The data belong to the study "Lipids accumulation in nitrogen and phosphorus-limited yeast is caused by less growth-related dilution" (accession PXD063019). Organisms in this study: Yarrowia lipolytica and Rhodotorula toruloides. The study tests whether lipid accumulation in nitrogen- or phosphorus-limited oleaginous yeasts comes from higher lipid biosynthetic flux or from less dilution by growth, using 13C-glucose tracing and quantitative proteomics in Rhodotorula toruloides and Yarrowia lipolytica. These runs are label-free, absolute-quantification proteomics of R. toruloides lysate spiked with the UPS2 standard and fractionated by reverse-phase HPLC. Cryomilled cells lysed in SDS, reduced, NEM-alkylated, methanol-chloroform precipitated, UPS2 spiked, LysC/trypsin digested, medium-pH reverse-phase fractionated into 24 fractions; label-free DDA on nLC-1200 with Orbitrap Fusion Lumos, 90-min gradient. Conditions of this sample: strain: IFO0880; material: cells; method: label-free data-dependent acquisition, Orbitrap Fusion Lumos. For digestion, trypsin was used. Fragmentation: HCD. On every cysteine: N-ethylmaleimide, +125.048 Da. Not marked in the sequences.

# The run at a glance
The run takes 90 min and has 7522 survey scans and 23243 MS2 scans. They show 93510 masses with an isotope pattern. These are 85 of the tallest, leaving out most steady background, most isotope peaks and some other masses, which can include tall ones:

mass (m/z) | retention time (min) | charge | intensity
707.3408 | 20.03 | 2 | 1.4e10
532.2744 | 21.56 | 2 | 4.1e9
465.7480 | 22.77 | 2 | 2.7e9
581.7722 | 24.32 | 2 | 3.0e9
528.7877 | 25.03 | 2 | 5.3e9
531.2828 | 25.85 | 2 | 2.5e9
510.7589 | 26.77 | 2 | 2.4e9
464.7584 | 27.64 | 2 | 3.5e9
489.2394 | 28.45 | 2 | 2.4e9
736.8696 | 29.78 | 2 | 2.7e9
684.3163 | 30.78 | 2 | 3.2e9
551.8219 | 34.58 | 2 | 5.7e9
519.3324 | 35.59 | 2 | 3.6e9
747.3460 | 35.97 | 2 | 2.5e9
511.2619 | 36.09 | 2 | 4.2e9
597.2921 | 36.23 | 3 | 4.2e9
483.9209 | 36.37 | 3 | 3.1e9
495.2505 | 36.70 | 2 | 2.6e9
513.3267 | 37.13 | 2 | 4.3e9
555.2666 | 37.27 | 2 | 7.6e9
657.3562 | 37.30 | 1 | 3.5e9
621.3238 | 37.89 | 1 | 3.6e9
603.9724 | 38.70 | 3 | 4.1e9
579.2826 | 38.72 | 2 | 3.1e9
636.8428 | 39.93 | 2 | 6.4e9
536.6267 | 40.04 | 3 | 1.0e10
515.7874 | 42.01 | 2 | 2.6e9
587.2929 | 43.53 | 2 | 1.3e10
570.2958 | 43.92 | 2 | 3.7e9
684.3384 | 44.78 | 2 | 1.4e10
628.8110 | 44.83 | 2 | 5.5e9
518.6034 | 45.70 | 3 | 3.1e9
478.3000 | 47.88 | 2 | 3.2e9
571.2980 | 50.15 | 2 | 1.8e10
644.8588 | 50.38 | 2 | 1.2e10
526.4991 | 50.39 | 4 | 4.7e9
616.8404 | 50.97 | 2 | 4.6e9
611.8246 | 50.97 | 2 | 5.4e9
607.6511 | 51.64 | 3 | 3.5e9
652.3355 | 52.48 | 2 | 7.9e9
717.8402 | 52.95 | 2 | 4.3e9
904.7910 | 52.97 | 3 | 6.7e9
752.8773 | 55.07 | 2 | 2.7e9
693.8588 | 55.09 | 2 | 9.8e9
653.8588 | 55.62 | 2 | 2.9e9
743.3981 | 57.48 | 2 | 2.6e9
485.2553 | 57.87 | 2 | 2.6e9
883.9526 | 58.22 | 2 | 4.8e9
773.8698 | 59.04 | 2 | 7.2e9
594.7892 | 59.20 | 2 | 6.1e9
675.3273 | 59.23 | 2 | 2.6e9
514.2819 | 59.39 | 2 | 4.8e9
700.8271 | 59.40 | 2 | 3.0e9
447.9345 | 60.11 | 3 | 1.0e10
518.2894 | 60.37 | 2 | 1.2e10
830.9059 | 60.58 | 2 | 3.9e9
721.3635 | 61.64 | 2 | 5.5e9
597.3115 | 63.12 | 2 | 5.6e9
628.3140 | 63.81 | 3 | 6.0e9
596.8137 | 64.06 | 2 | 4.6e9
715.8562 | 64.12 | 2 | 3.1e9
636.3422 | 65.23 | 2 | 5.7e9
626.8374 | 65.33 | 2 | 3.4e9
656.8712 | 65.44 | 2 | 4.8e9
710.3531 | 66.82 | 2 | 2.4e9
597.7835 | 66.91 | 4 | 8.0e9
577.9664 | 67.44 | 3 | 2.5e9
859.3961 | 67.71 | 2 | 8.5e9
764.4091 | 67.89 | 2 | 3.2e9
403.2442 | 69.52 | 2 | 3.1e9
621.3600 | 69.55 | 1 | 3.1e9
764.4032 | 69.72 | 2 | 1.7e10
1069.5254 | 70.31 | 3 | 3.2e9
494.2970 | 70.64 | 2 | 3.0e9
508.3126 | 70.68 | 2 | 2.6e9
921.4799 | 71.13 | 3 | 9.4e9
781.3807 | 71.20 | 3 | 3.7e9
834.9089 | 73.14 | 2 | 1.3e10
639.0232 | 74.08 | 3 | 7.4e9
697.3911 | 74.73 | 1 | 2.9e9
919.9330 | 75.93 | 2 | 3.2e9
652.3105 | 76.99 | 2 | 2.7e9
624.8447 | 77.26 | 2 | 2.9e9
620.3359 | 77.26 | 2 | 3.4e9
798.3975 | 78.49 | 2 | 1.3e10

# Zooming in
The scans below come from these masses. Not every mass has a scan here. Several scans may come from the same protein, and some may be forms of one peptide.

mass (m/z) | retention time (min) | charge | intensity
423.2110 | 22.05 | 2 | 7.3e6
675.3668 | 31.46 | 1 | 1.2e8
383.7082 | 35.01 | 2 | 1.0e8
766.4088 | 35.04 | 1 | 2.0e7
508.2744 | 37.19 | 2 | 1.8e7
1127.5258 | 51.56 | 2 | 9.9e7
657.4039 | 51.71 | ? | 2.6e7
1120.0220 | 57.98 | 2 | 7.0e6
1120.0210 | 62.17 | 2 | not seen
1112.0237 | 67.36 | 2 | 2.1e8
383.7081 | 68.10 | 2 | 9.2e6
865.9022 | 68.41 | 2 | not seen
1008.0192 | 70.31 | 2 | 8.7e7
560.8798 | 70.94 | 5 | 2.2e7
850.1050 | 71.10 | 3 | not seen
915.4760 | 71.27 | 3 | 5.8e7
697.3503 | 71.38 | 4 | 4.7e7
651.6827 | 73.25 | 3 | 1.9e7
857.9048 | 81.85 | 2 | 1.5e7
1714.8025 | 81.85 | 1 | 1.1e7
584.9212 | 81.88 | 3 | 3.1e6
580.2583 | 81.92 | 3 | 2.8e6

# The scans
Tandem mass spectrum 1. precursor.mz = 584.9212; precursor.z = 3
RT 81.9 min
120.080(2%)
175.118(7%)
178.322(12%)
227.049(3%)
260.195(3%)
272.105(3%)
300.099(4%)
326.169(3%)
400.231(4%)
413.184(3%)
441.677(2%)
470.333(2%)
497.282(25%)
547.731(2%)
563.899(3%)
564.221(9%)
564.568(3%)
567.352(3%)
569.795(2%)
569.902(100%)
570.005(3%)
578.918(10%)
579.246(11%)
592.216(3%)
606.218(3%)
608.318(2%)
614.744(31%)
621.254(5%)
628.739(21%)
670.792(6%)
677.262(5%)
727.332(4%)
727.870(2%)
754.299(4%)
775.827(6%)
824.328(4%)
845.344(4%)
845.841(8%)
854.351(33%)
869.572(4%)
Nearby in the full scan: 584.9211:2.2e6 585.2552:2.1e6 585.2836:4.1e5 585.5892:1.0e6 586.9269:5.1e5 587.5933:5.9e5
Matches:
1. CALVFGQMNEPPGAR, carrying a calcium ion in place of two protons (+37.947 Da) at an undetermined site	0.90
From: ATP synthase subunit beta (RHTO0S_15e02234g, A0A061BL56)
Assigned peaks:
| m/z | ion |
|---|---|
| 497.282 | y5+ |
| 579.246 | precursor-NH3+++ |
| 578.918 | precursor-H2O+++ |
| 175.118 | y1+ |
| 670.792 | y12++ |
| 621.254 | y11++ |
| 400.231 | y4+ |
| 727.332 | y13++ |
| 300.099 | b2+ |
| 272.105 | a2+ |
| 413.184 | b3+ |
| 547.731 | y10++ |
| 120.080 | imm F |

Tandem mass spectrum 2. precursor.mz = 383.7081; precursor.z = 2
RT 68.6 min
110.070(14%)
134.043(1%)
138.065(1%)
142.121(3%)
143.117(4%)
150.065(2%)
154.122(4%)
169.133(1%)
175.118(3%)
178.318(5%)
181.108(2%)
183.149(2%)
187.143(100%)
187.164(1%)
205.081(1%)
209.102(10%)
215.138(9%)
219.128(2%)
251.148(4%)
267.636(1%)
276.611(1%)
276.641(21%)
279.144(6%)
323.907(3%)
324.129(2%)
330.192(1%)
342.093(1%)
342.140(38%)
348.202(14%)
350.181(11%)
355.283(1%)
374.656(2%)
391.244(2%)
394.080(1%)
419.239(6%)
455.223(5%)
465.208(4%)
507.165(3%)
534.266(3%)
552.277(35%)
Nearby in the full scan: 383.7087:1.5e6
Matches:
1. TLPIHAD	0.98
From: ATP synthase subunit beta (RHTO0S_15e02234g, A0A061BL56)
Assigned peaks:
| m/z | ion |
|---|---|
| 187.143 | a2+ |
| 342.140 | y3+ |
| 552.277 | y5+ |
| 276.641 | y5++ |
| 110.070 | imm H |
| 348.202 | PIH internal |
| 209.102 | HA internal |
| 215.138 | b2+ |
| 419.239 | PIHA internal |
| 455.223 | y4+ |
| 251.148 | IH internal |
| 534.266 | y5-H2O+ |
| 181.108 | HA-CO internal |
| 324.129 | y3-H2O+ |
| 205.081 | y2+ |
| 134.043 | y1+ |
| 267.636 | y5-H2O++ |

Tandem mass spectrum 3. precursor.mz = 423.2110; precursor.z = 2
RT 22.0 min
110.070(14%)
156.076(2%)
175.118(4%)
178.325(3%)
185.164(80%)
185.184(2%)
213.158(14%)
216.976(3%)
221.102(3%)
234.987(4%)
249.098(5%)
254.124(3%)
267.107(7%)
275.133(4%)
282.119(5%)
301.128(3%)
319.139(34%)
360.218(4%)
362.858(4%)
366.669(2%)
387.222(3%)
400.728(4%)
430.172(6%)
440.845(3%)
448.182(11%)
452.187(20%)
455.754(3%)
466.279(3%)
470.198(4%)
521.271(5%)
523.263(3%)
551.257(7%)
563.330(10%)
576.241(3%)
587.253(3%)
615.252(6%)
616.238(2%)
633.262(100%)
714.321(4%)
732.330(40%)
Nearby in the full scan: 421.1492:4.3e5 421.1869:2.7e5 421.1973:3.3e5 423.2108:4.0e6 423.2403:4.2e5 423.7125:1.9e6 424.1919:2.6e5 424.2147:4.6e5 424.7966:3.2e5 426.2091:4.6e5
Matches:
1. IVGQEHY	0.99
From: ATP synthase subunit beta (RHTO0S_15e02234g, A0A061BL56)
Assigned peaks:
| m/z | ion |
|---|---|
| 633.262 | y5+ |
| 185.164 | a2+ |
| 732.330 | y6+ |
| 319.139 | y2+ |
| 452.187 | GQEH internal |
| 110.070 | imm H |
| 213.158 | b2+ |
| 448.182 | y3+ |
| 267.107 | EH internal |
| 615.252 | y5-H2O+ |
| 430.172 | y3-H2O+ |
| 249.098 | EH-H2O internal |
| 714.321 | y6-H2O+ |
| 301.128 | y2-H2O+ |
| 576.241 | y4+ |
| 616.238 | y5-NH3+ |
| 366.669 | y6++ |

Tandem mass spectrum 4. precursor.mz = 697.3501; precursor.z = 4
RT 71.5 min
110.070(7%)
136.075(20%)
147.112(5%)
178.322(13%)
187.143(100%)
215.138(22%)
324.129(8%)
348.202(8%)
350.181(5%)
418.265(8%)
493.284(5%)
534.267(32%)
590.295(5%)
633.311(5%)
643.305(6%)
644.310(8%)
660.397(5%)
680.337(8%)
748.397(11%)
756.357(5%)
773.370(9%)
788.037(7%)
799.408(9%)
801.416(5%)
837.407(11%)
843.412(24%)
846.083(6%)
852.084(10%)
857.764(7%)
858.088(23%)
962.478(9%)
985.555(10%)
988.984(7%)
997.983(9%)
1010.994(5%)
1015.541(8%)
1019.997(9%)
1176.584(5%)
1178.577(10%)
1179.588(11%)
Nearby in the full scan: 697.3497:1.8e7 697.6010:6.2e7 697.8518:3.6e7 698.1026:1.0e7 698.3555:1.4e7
Matches:
1. TLPIHADPPAYVDQSTAPEVLETGIK and an aluminium ion in place of three protons (+23.958 Da), position not fixed by the fragments	0.40
From: ATP synthase subunit beta (RHTO0S_15e02234g, A0A061BL56), if the peptide is right
Assigned peaks:
| m/z | ion |
|---|---|
| 187.143 | a2+ |
| 534.267 | PIHAD internal |
| 858.088 | y24+++ |
| 215.138 | b2+ |
| 136.075 | imm Y |
| 748.397 | b7+ |
| 985.555 | y9+ |
| 962.478 | y18-H2O++ |
| 1019.997 | y19++ |
| 418.265 | y4+ |
| 348.202 | PIH internal |
| 324.129 | HAD internal |
| 110.070 | imm H |
| 788.037 | y22+++ |
| 493.284 | y9++ |
| 147.112 | y1+ |
| 1010.994 | y19-H2O++ |
| 660.397 | y6+ |
| 756.357 | y14++ |
| 1176.584 | b11+ |

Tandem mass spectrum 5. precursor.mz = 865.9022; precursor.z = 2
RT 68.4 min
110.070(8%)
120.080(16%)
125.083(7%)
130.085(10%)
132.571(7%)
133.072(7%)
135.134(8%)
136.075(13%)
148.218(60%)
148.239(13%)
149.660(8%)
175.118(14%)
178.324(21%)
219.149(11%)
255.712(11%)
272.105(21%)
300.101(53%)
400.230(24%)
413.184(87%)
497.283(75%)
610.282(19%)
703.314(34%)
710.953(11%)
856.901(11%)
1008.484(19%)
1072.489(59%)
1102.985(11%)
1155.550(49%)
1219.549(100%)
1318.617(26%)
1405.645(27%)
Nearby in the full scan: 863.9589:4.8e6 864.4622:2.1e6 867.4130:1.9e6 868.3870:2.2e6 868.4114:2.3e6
Against scan 1, this peptide measures about 21.95 Da lighter. The peaks in common include that scan's b2+, b3+, y1+, y4+ and y5+. Shifted by that mass, divided by the ion's charge: that scan's y11++ to 610.282.
Matches:
1. CALVFGQM[+15.9949]NEPPGAR	0.99
From: ATP synthase subunit beta (RHTO0S_15e02234g, A0A061BL56)
Assigned peaks:
| m/z | ion |
|---|---|
| 1219.549 | y11+ |
| 413.184 | b3+ |
| 497.283 | y5+ |
| 1072.489 | y10+ |
| 300.101 | b2+ |
| 1155.550 | y11-CH4SO+ |
| 1318.617 | y12+ |
| 400.230 | y4+ |
| 272.105 | a2+ |
| 610.282 | y11++ |
| 1008.484 | y10-CH4SO+ |
| 120.080 | imm F |
| 175.118 | y1+ |
| 856.901 | precursor-H2O++ |

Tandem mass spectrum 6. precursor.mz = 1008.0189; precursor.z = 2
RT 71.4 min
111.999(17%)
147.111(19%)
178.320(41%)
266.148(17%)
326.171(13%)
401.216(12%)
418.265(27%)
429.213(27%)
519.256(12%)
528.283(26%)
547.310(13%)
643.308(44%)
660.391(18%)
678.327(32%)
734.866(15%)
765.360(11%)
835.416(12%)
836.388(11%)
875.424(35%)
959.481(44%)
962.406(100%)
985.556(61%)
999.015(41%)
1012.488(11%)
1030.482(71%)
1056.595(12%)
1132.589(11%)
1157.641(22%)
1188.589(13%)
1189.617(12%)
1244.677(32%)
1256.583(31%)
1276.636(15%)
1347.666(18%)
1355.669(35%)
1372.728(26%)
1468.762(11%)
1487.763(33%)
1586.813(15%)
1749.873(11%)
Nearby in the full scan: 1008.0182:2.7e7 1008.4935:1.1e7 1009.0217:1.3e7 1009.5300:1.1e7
Matches:
1. PPAYVDQSTAPEVLETGIK	0.99
From: ATP synthase subunit beta (RHTO0S_15e02234g, A0A061BL56)
Assigned peaks:
| m/z | ion |
|---|---|
| 1030.482 | b10+ |
| 985.556 | y9+ |
| 643.308 | b6+ |
| 959.481 | y18++ |
| 999.015 | precursor-H2O++ |
| 1355.669 | b13+ |
| 1487.763 | y14+ |
| 1244.677 | y12+ |
| 1256.583 | b12+ |
| 418.265 | y4+ |
| 429.213 | b4+ |
| 528.283 | b5+ |
| 1372.728 | y13+ |
| 1157.641 | y11+ |
| 147.111 | y1+ |
| 660.391 | y6+ |
| 266.148 | b3+ |
| 1586.813 | y15+ |
| 326.171 | PEV internal |
| 547.310 | y5+ |
| 401.216 | a4+ |
| 1056.595 | y10+ |
| 1012.488 | b10-H2O+ |
| 1749.873 | y16+ |

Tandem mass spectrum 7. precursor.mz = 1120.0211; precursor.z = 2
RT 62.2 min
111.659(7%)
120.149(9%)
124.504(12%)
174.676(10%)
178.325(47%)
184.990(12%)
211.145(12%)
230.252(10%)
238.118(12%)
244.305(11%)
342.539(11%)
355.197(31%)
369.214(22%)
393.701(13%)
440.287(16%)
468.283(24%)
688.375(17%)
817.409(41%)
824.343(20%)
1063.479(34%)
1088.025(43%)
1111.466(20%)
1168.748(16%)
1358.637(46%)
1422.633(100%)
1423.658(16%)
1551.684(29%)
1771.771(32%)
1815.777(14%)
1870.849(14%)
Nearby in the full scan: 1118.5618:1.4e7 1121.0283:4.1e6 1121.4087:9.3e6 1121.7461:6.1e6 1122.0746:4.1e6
Matches:
1. IPSAVGYQ[+0.9840]PTLATDM[+15.9949]GGMQER	0.55
2. IPSAVGYQ[+0.9840]PTLATDMGGM[+15.9949]QER	0.35
From: ATP synthase subunit beta (RHTO0S_15e02234g, A0A061BL56)
Assigned peaks, assuming the first:
| m/z | ion |
|---|---|
| 1422.633 | y13+ |
| 1358.637 | y13-CH4SO+ |
| 1088.025 | precursor-CH4SO++ |
| 817.409 | b8+ |
| 1063.479 | y20++ |
| 1771.771 | y16+ |
| 355.197 | PSAV internal |
| 1551.684 | y14+ |
| 468.283 | b5+ |
| 369.214 | b4+ |
| 824.343 | y7+ |
| 1111.466 | y10+ |
| 688.375 | b7+ |
| 440.287 | a5+ |
| 1870.849 | y17+ |
| 211.145 | b2+ |

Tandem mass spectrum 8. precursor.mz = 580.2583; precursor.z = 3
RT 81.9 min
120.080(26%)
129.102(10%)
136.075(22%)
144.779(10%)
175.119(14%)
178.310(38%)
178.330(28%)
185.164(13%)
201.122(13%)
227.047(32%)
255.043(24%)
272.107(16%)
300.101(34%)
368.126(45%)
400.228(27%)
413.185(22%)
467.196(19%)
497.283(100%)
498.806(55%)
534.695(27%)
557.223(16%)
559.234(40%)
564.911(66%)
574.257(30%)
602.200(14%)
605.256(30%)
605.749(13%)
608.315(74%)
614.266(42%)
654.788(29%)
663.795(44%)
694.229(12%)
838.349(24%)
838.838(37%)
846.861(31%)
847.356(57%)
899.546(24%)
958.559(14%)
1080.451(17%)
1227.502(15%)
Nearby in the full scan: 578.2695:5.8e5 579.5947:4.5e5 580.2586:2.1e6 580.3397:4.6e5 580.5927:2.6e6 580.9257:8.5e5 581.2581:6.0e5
Compared with scan 5, the neutral mass is about 7.96 Da heavier. Shared peaks include scan 5's b2+, b3+, y1+, y4+ and y5+. Shifted by that mass, divided by the ion's charge: that scan's y10+ to 1080.451, y11++ to 614.266.
Matches:
1. CALVFGQMNEPPGAR with an aluminium ion in place of three protons (+23.958 Da); the site is not settled	0.90
From: ATP synthase subunit beta (RHTO0S_15e02234g, A0A061BL56)
Assigned peaks:
| m/z | ion |
|---|---|
| 497.283 | y5+ |
| 663.795 | y12++ |
| 614.266 | y11++ |
| 300.101 | b2+ |
| 574.257 | precursor-H2O+++ |
| 605.256 | y11-H2O++ |
| 654.788 | y12-H2O++ |
| 400.228 | y4+ |
| 120.080 | imm F |
| 413.185 | b3+ |
| 1080.451 | y10+ |
| 272.107 | a2+ |
| 175.119 | y1+ |
| 605.749 | y11-NH3++ |

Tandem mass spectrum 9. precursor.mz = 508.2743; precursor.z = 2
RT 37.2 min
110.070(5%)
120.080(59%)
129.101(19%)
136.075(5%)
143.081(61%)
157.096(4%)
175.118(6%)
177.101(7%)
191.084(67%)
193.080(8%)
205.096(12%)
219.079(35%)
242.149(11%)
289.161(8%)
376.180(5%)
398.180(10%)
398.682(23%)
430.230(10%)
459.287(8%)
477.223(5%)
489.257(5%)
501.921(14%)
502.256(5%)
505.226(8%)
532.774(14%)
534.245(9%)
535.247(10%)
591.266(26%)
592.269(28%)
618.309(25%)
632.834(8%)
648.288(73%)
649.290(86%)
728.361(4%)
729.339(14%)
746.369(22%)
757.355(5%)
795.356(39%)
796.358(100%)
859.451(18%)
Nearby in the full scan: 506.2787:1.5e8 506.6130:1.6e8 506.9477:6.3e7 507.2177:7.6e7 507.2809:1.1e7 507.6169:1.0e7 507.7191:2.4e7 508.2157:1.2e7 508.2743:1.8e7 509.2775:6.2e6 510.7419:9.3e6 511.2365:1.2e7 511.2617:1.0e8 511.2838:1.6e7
Matches:
1. GVIQLENDK	0.90
From: ATP synthase subunit beta (RHTO0S_15e02234g, A0A061BL56)
Assigned peaks:
| m/z | ion |
|---|---|
| 618.309 | y5+ |
| 746.369 | y6+ |
| 129.101 | a2+ |
| 859.451 | y7+ |
| 729.339 | y6-NH3+ |
| 430.230 | y7++ |
| 505.226 | y4+ |
| 376.180 | y3+ |
| 157.096 | b2+ |
| 728.361 | y6-H2O+ |

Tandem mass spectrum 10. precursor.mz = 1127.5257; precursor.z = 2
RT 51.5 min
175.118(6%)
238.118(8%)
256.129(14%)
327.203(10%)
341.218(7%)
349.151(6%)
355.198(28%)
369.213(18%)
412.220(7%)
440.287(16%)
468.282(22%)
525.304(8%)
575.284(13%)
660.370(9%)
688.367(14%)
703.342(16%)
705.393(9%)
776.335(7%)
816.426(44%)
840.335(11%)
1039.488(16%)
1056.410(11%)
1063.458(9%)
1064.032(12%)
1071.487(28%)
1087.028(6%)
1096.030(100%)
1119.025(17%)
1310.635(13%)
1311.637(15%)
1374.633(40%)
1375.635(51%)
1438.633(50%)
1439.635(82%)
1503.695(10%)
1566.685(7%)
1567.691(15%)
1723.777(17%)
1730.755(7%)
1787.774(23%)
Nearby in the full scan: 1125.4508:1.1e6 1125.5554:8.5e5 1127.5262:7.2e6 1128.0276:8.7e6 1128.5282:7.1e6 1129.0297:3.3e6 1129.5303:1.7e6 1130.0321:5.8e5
Matches:
1. IPSAVGYQPTLATDM[+15.9949]GGM[+15.9949]QER	0.90
From: ATP synthase subunit beta (RHTO0S_15e02234g, A0A061BL56)
Assigned peaks:
| m/z | ion |
|---|---|
| 1439.635 | y13+ 13C |
| 1375.635 | y13-CH4SO+ 13C |
| 1438.633 | y13+ |
| 816.426 | b8+ |
| 1374.633 | y13-CH4SO+ |
| 355.198 | PSAV internal |
| 468.282 | b5+ |
| 369.213 | b4+ |
| 1119.025 | precursor-NH3++ |
| 440.287 | a5+ |
| 688.367 | b7+ |
| 256.129 | PSA internal |
| 575.284 | PSAVGY internal |
| 840.335 | y7+ |
| 1056.410 | y9+ |
| 660.370 | a7+ |
| 525.304 | b6+ |
| 238.118 | PSA-H2O internal |
| 1566.685 | y14+ |
| 776.335 | y7-CH4SO+ |
| 341.218 | a4+ |
| 412.220 | PSAVG internal |
| 349.151 | GYQ internal |
| 175.118 | y1+ |

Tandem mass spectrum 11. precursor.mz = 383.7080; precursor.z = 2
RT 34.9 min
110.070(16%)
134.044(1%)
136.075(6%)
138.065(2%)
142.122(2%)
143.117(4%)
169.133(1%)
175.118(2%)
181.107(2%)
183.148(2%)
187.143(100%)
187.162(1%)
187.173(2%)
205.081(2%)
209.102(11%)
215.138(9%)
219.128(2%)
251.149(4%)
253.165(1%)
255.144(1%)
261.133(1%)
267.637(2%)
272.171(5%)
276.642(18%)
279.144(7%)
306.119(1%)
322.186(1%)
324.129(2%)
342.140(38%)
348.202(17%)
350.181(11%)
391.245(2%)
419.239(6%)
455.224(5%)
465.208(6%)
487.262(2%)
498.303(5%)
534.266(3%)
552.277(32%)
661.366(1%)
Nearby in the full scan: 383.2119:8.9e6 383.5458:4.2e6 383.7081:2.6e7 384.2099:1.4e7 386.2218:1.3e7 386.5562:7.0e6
Same precursor as scan 2, but 34 min earlier. Recurring here: scan 2's b2+, y1+, y2+, y3+, y4+, y5+ and y5++.
Matches:
1. TLPIHAD	0.98
From: ATP synthase subunit beta (RHTO0S_15e02234g, A0A061BL56)
Assigned peaks:
| m/z | ion |
|---|---|
| 187.143 | a2+ |
| 342.140 | y3+ |
| 552.277 | y5+ |
| 276.642 | y5++ |
| 348.202 | PIH internal |
| 110.070 | imm H |
| 209.102 | HA internal |
| 215.138 | b2+ |
| 419.239 | PIHA internal |
| 455.224 | y4+ |
| 251.149 | IH internal |
| 534.266 | y5-H2O+ |
| 324.129 | y3-H2O+ |
| 181.107 | HA-CO internal |
| 205.081 | y2+ |
| 267.637 | y5-H2O++ |
| 134.044 | y1+ |
| 322.186 | IHA internal |

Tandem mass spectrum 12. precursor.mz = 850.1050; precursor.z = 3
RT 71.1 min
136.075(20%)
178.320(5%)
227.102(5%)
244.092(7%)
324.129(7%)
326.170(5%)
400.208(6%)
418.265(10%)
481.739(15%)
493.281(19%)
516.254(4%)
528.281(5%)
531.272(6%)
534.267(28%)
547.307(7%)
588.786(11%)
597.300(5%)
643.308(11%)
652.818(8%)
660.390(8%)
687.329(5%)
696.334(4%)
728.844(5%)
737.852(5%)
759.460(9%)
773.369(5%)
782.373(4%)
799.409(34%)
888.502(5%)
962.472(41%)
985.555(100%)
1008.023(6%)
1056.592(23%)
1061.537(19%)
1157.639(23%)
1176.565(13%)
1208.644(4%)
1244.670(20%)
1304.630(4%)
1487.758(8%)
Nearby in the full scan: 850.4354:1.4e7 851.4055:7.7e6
Compared with scan 6, the neutral mass is about 533.27 Da heavier. Shared peaks include that scan's y4+, y5+, y6+, y9+, y10+, y11+, y12+ and y14+. Shifted by that mass: that scan's b3+ to 799.409 (b8+ here), b4+ to 962.472 (b9+ here), b5+ to 1061.537 (b10+ here), b6+ to 1176.565 (b11+ here).
Matches:
1. PIHADPPAYVDQSTAPEVLETGIK	0.99
From: ATP synthase subunit beta (RHTO0S_15e02234g, A0A061BL56)
Assigned peaks:
| m/z | ion |
|---|---|
| 985.555 | y9+ |
| 962.472 | b9+ |
| 799.409 | b8+ |
| 534.267 | b5+ |
| 1056.592 | y10+ |
| 1157.639 | y11+ |
| 136.075 | imm Y |
| 1244.670 | y12+ |
| 493.281 | y9++ |
| 1061.537 | b10+ |
| 481.739 | b9++ |
| 1176.565 | b11+ |
| 643.308 | PPAYVD internal |
| 588.786 | b11++ |
| 418.265 | y4+ |
| 759.460 | y7+ |
| 1487.758 | y14+ |
| 652.818 | b12++ |
| 660.390 | y6+ |
| 547.307 | y5+ |
| 324.129 | HAD internal |
| 244.092 | DQ internal |
| 400.208 | b8++ |
| 1008.023 | y19++ |
| 531.272 | b10++ |
| 737.852 | b14-H2O++ |
| 773.369 | b15-H2O++ |
| 687.329 | b13-H2O++ |
| 888.502 | y8+ |
| 326.170 | PEV internal |
| 227.102 | PE internal |
| 528.281 | PPAYV internal |
| 782.373 | b15++ |
| 516.254 | b5-H2O+ |
| 696.334 | b13++ |
| 1304.630 | b12+ |

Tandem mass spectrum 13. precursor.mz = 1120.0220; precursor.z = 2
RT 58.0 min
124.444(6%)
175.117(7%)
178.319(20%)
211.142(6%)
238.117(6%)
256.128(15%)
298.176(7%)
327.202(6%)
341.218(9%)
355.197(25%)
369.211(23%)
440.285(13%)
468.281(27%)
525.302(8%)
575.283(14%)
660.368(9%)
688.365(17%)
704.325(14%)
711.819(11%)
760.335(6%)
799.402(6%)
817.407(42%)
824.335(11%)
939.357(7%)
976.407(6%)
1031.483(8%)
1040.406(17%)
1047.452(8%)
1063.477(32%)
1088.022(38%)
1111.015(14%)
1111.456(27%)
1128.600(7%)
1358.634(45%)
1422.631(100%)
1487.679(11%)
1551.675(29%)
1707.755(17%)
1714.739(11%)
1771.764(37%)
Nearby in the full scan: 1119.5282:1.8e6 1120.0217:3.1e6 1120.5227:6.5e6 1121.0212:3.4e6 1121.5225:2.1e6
Against scan 10, the neutral mass is about 15.01 Da lighter. The peaks in common include scan 10's b4+, b5+, b6+, b7+ and y1+. Moved by the same mass: scan 10's y14+ to 1551.675.
Matches:
1. IPSAVGYQ[+0.9840]PTLATDM[+15.9949]GGMQER	0.55
2. IPSAVGYQ[+0.9840]PTLATDMGGM[+15.9949]QER	0.45
From: ATP synthase subunit beta (RHTO0S_15e02234g, A0A061BL56)
Assigned peaks, assuming the first:
| m/z | ion |
|---|---|
| 1422.631 | y13+ |
| 1358.634 | y13-CH4SO+ |
| 817.407 | b8+ |
| 1088.022 | precursor-CH4SO++ |
| 1771.764 | y16+ |
| 1063.477 | y20++ |
| 1551.675 | y14+ |
| 1111.456 | y10+ |
| 468.281 | b5+ |
| 355.197 | PSAV internal |
| 369.211 | b4+ |
| 688.365 | b7+ |
| 1040.406 | y9+ |
| 1707.755 | y16-CH4SO+ |
| 256.128 | PSA internal |
| 1111.015 | precursor-H2O++ |
| 575.283 | PSAVGY internal |
| 440.285 | a5+ |
| 824.335 | y7+ |
| 711.819 | y13++ |
| 1714.739 | y15+ |
| 1487.679 | y14-CH4SO+ |
| 660.368 | a7+ |
| 341.218 | a4+ |
| 1031.483 | y20-CH4SO++ |
| 1047.452 | y10-CH4SO+ |
| 525.302 | b6+ |
| 939.357 | y8+ |
| 175.117 | y1+ |
| 1128.600 | b11+ |
| 298.176 | b3+ |
| 760.335 | y7-CH4SO+ |
| 799.402 | b8-H2O+ |
| 211.142 | b2+ |
| 976.407 | y9-CH4SO+ |
| 238.117 | PSA-H2O internal |

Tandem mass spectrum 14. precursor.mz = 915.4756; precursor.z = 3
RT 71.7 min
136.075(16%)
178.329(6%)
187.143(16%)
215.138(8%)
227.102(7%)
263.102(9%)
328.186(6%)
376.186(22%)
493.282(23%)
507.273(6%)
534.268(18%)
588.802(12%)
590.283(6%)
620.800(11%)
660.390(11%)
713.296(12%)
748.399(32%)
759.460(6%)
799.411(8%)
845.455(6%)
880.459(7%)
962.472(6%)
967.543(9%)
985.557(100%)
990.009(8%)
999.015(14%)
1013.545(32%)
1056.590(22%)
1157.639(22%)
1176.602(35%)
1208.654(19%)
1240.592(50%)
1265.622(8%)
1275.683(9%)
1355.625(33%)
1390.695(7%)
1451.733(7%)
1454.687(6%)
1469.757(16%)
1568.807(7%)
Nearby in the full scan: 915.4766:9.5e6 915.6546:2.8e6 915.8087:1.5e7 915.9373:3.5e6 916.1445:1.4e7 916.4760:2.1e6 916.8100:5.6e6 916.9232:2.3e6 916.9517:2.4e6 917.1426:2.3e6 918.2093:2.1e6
Matches:
1. TLPIHADPPAYVDQS[-18.0106]TAPEVLETGIK	0.35
From: ATP synthase subunit beta (RHTO0S_15e02234g, A0A061BL56), if the peptide is right
Assigned peaks:
| m/z | ion |
|---|---|
| 985.557 | y9+ |
| 1176.602 | b11+ |
| 748.399 | b7+ |
| 1013.545 | b10+ |
| 493.282 | y9++ |
| 1157.639 | y11+ |
| 1056.590 | y10+ |
| 1208.654 | y12-H2O+ |
| 534.268 | PIHAD internal |
| 1469.757 | y14+ |
| 136.075 | imm Y |
| 187.143 | a2+ |
| 999.015 | y19++ |
| 588.802 | b11++ |
| 660.390 | y6+ |
| 967.543 | y9-H2O+ |
| 1275.683 | b12+ |
| 1265.622 | y24++ |
| 215.138 | b2+ |
| 990.009 | y19-H2O++ |
| 1568.807 | y15+ |
| 227.102 | PE internal |
| 1390.695 | b13+ |
| 1451.733 | y14-H2O+ |
| 759.460 | y7+ |
| 507.273 | b10++ |
| 845.455 | b8+ |

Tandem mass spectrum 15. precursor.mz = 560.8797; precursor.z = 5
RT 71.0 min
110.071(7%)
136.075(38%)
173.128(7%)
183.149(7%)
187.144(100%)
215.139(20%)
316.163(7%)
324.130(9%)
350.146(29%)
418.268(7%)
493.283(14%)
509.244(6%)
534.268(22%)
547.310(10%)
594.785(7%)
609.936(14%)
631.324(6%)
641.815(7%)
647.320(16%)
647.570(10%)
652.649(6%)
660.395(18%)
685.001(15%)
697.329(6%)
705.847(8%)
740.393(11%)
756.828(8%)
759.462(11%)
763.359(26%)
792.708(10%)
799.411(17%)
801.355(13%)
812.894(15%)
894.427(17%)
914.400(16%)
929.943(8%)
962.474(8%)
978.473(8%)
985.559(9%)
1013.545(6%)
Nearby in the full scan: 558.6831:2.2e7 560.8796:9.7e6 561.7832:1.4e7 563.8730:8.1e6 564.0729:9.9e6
Matches: no reliable match

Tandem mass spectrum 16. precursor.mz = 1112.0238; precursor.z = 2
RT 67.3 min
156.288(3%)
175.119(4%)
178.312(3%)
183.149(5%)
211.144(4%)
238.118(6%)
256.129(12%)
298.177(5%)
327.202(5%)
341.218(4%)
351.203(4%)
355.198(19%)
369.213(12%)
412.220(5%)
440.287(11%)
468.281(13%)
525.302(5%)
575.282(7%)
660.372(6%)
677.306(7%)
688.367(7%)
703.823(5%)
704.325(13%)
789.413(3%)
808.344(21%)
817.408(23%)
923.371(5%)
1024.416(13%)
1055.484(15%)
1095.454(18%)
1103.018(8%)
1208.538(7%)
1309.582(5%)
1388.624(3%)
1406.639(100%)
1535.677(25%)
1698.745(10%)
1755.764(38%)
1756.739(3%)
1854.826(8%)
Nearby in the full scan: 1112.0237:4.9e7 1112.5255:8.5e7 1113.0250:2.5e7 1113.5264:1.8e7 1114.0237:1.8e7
Relative to scan 10, the neutral mass is about 31.00 Da lighter. Recurring here: that scan's b4+, b5+, b6+, b7+ and y1+. Moved by the same mass: that scan's y14+ to 1535.677.
Matches:
1. IPSAVGYQ[+0.9840]PTLATDMGGMQER	0.99
From: ATP synthase subunit beta (RHTO0S_15e02234g, A0A061BL56)
Assigned peaks:
| m/z | ion |
|---|---|
| 1406.639 | y13+ |
| 1755.764 | y16+ |
| 1535.677 | y14+ |
| 817.408 | b8+ |
| 808.344 | y7+ |
| 355.198 | PSAV internal |
| 1095.454 | y10+ |
| 1055.484 | y20++ |
| 468.281 | b5+ |
| 1024.416 | y9+ |
| 369.213 | b4+ |
| 256.129 | PSA internal |
| 440.287 | a5+ |
| 1698.745 | y15+ |
| 1103.018 | precursor-H2O++ |
| 1854.826 | y17+ |
| 688.367 | b7+ |
| 1208.538 | y11+ |
| 677.306 | y6+ |
| 575.282 | PSAVGY internal |
| 660.372 | a7+ |
| 238.118 | PSA-H2O internal |
| 923.371 | y8+ |
| 525.302 | b6+ |
| 412.220 | PSAVG internal |
| 183.149 | a2+ |
| 703.823 | y13++ |
| 1309.582 | y12+ |
| 298.177 | b3+ |
| 341.218 | a4+ |
| 351.203 | b4-H2O+ |
| 211.144 | b2+ |
| 175.119 | y1+ |
| 1388.624 | y13-H2O+ |
| 789.413 | a8+ |

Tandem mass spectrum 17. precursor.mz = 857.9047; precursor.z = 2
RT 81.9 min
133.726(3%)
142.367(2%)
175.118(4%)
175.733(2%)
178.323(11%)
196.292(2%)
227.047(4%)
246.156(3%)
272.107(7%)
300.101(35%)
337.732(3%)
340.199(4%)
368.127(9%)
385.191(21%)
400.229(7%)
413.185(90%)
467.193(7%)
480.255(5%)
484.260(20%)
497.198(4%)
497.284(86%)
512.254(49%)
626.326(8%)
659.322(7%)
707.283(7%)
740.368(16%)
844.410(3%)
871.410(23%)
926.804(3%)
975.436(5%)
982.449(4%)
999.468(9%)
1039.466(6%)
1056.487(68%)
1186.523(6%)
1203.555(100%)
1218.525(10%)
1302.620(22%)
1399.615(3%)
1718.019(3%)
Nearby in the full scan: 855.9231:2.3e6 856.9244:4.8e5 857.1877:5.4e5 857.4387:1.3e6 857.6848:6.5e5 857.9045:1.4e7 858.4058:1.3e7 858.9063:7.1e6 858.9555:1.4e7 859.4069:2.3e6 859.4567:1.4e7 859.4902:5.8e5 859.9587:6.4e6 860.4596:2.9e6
Against scan 5, this peptide measures about 15.99 Da lighter. The peaks in common include scan 5's b2+, b3+, y1+, y4+ and y5+. Shifted by that mass: scan 5's y10+ to 1056.487, y11+ to 1203.555, y12+ to 1302.620.
Matches:
1. CALVFGQMNEPPGAR	0.99
From: ATP synthase subunit beta (RHTO0S_15e02234g, A0A061BL56)
Assigned peaks:
| m/z | ion |
|---|---|
| 1203.555 | y11+ |
| 413.185 | b3+ |
| 497.284 | y5+ |
| 1056.487 | y10+ |
| 512.254 | b4+ |
| 300.101 | b2+ |
| 871.410 | y8+ |
| 1302.620 | y12+ |
| 385.191 | a3+ |
| 484.260 | a4+ |
| 740.368 | y7+ |
| 1218.525 | b10+ |
| 999.468 | y9+ |
| 626.326 | y6+ |
| 659.322 | b5+ |
| 400.229 | y4+ |
| 272.107 | a2+ |
| 1186.523 | y11-NH3+ |
| 1039.466 | y10-NH3+ |
| 975.436 | b8+ |
| 480.255 | y5-NH3+ |
| 175.118 | y1+ |
| 982.449 | y9-NH3+ |
| 246.156 | y2+ |
| 844.410 | b7+ |

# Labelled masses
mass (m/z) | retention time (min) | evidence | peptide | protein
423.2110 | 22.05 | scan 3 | IVGQEHY | ATP synthase subunit beta (A0A061BL56)
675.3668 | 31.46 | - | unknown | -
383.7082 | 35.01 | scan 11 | TLPIHAD | ATP synthase subunit beta (A0A061BL56)
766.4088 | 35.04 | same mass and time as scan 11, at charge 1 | TLPIHAD | ATP synthase subunit beta (A0A061BL56)
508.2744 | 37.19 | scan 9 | GVIQLENDK | ATP synthase subunit beta (A0A061BL56)
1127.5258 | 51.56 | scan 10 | IPSAVGYQPTLATDM[+15.9949]GGM[+15.9949]QER | ATP synthase subunit beta (A0A061BL56)
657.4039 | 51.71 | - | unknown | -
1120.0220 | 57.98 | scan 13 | IPSAVGYQ[+0.9840]PTLATDM[+15.9949]GGMQER (site uncertain) | ATP synthase subunit beta (A0A061BL56)
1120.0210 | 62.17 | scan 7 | IPSAVGYQ[+0.9840]PTLATDM[+15.9949]GGMQER (site uncertain) | ATP synthase subunit beta (A0A061BL56)
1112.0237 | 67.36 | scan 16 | IPSAVGYQ[+0.9840]PTLATDMGGMQER | ATP synthase subunit beta (A0A061BL56)
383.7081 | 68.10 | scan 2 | TLPIHAD | ATP synthase subunit beta (A0A061BL56)
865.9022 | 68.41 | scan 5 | CALVFGQM[+15.9949]NEPPGAR | ATP synthase subunit beta (A0A061BL56)
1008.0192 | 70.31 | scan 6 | PPAYVDQSTAPEVLETGIK | ATP synthase subunit beta (A0A061BL56)
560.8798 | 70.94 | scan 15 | unknown | -
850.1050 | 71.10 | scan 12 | PIHADPPAYVDQSTAPEVLETGIK | ATP synthase subunit beta (A0A061BL56)
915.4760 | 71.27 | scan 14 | TLPIHADPPAYVDQS[-18.0106]TAPEVLETGIK (only a guess) | ATP synthase subunit beta (A0A061BL56), if the peptide is right
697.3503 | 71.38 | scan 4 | TLPIHADPPAYVDQSTAPEVLETGIK with an aluminium ion in place of three protons (+23.958 Da) (unlocalised) (only a guess) | ATP synthase subunit beta (A0A061BL56), if the peptide is right
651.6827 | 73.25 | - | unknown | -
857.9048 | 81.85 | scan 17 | CALVFGQMNEPPGAR | ATP synthase subunit beta (A0A061BL56)
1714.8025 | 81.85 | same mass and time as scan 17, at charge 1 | CALVFGQMNEPPGAR | ATP synthase subunit beta (A0A061BL56)
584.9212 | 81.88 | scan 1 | CALVFGQMNEPPGAR with a calcium ion in place of two protons (+37.947 Da) (unlocalised) | ATP synthase subunit beta (A0A061BL56)
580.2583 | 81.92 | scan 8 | CALVFGQMNEPPGAR with an aluminium ion in place of three protons (+23.958 Da) (unlocalised) | ATP synthase subunit beta (A0A061BL56)

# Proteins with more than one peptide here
- Scans 1, 2, 3, 5, 6, 7, 8, 9, 10, 11, 12, 13, 16 and 17: 7 peptides of ATP synthase subunit beta (RHTO0S_15e02234g, A0A061BL56). These scans cover residues 171-196, 262-270, 273-287, 333-353 and 420-426 of its 539 residues. Scans 4 and 14 may belong here too.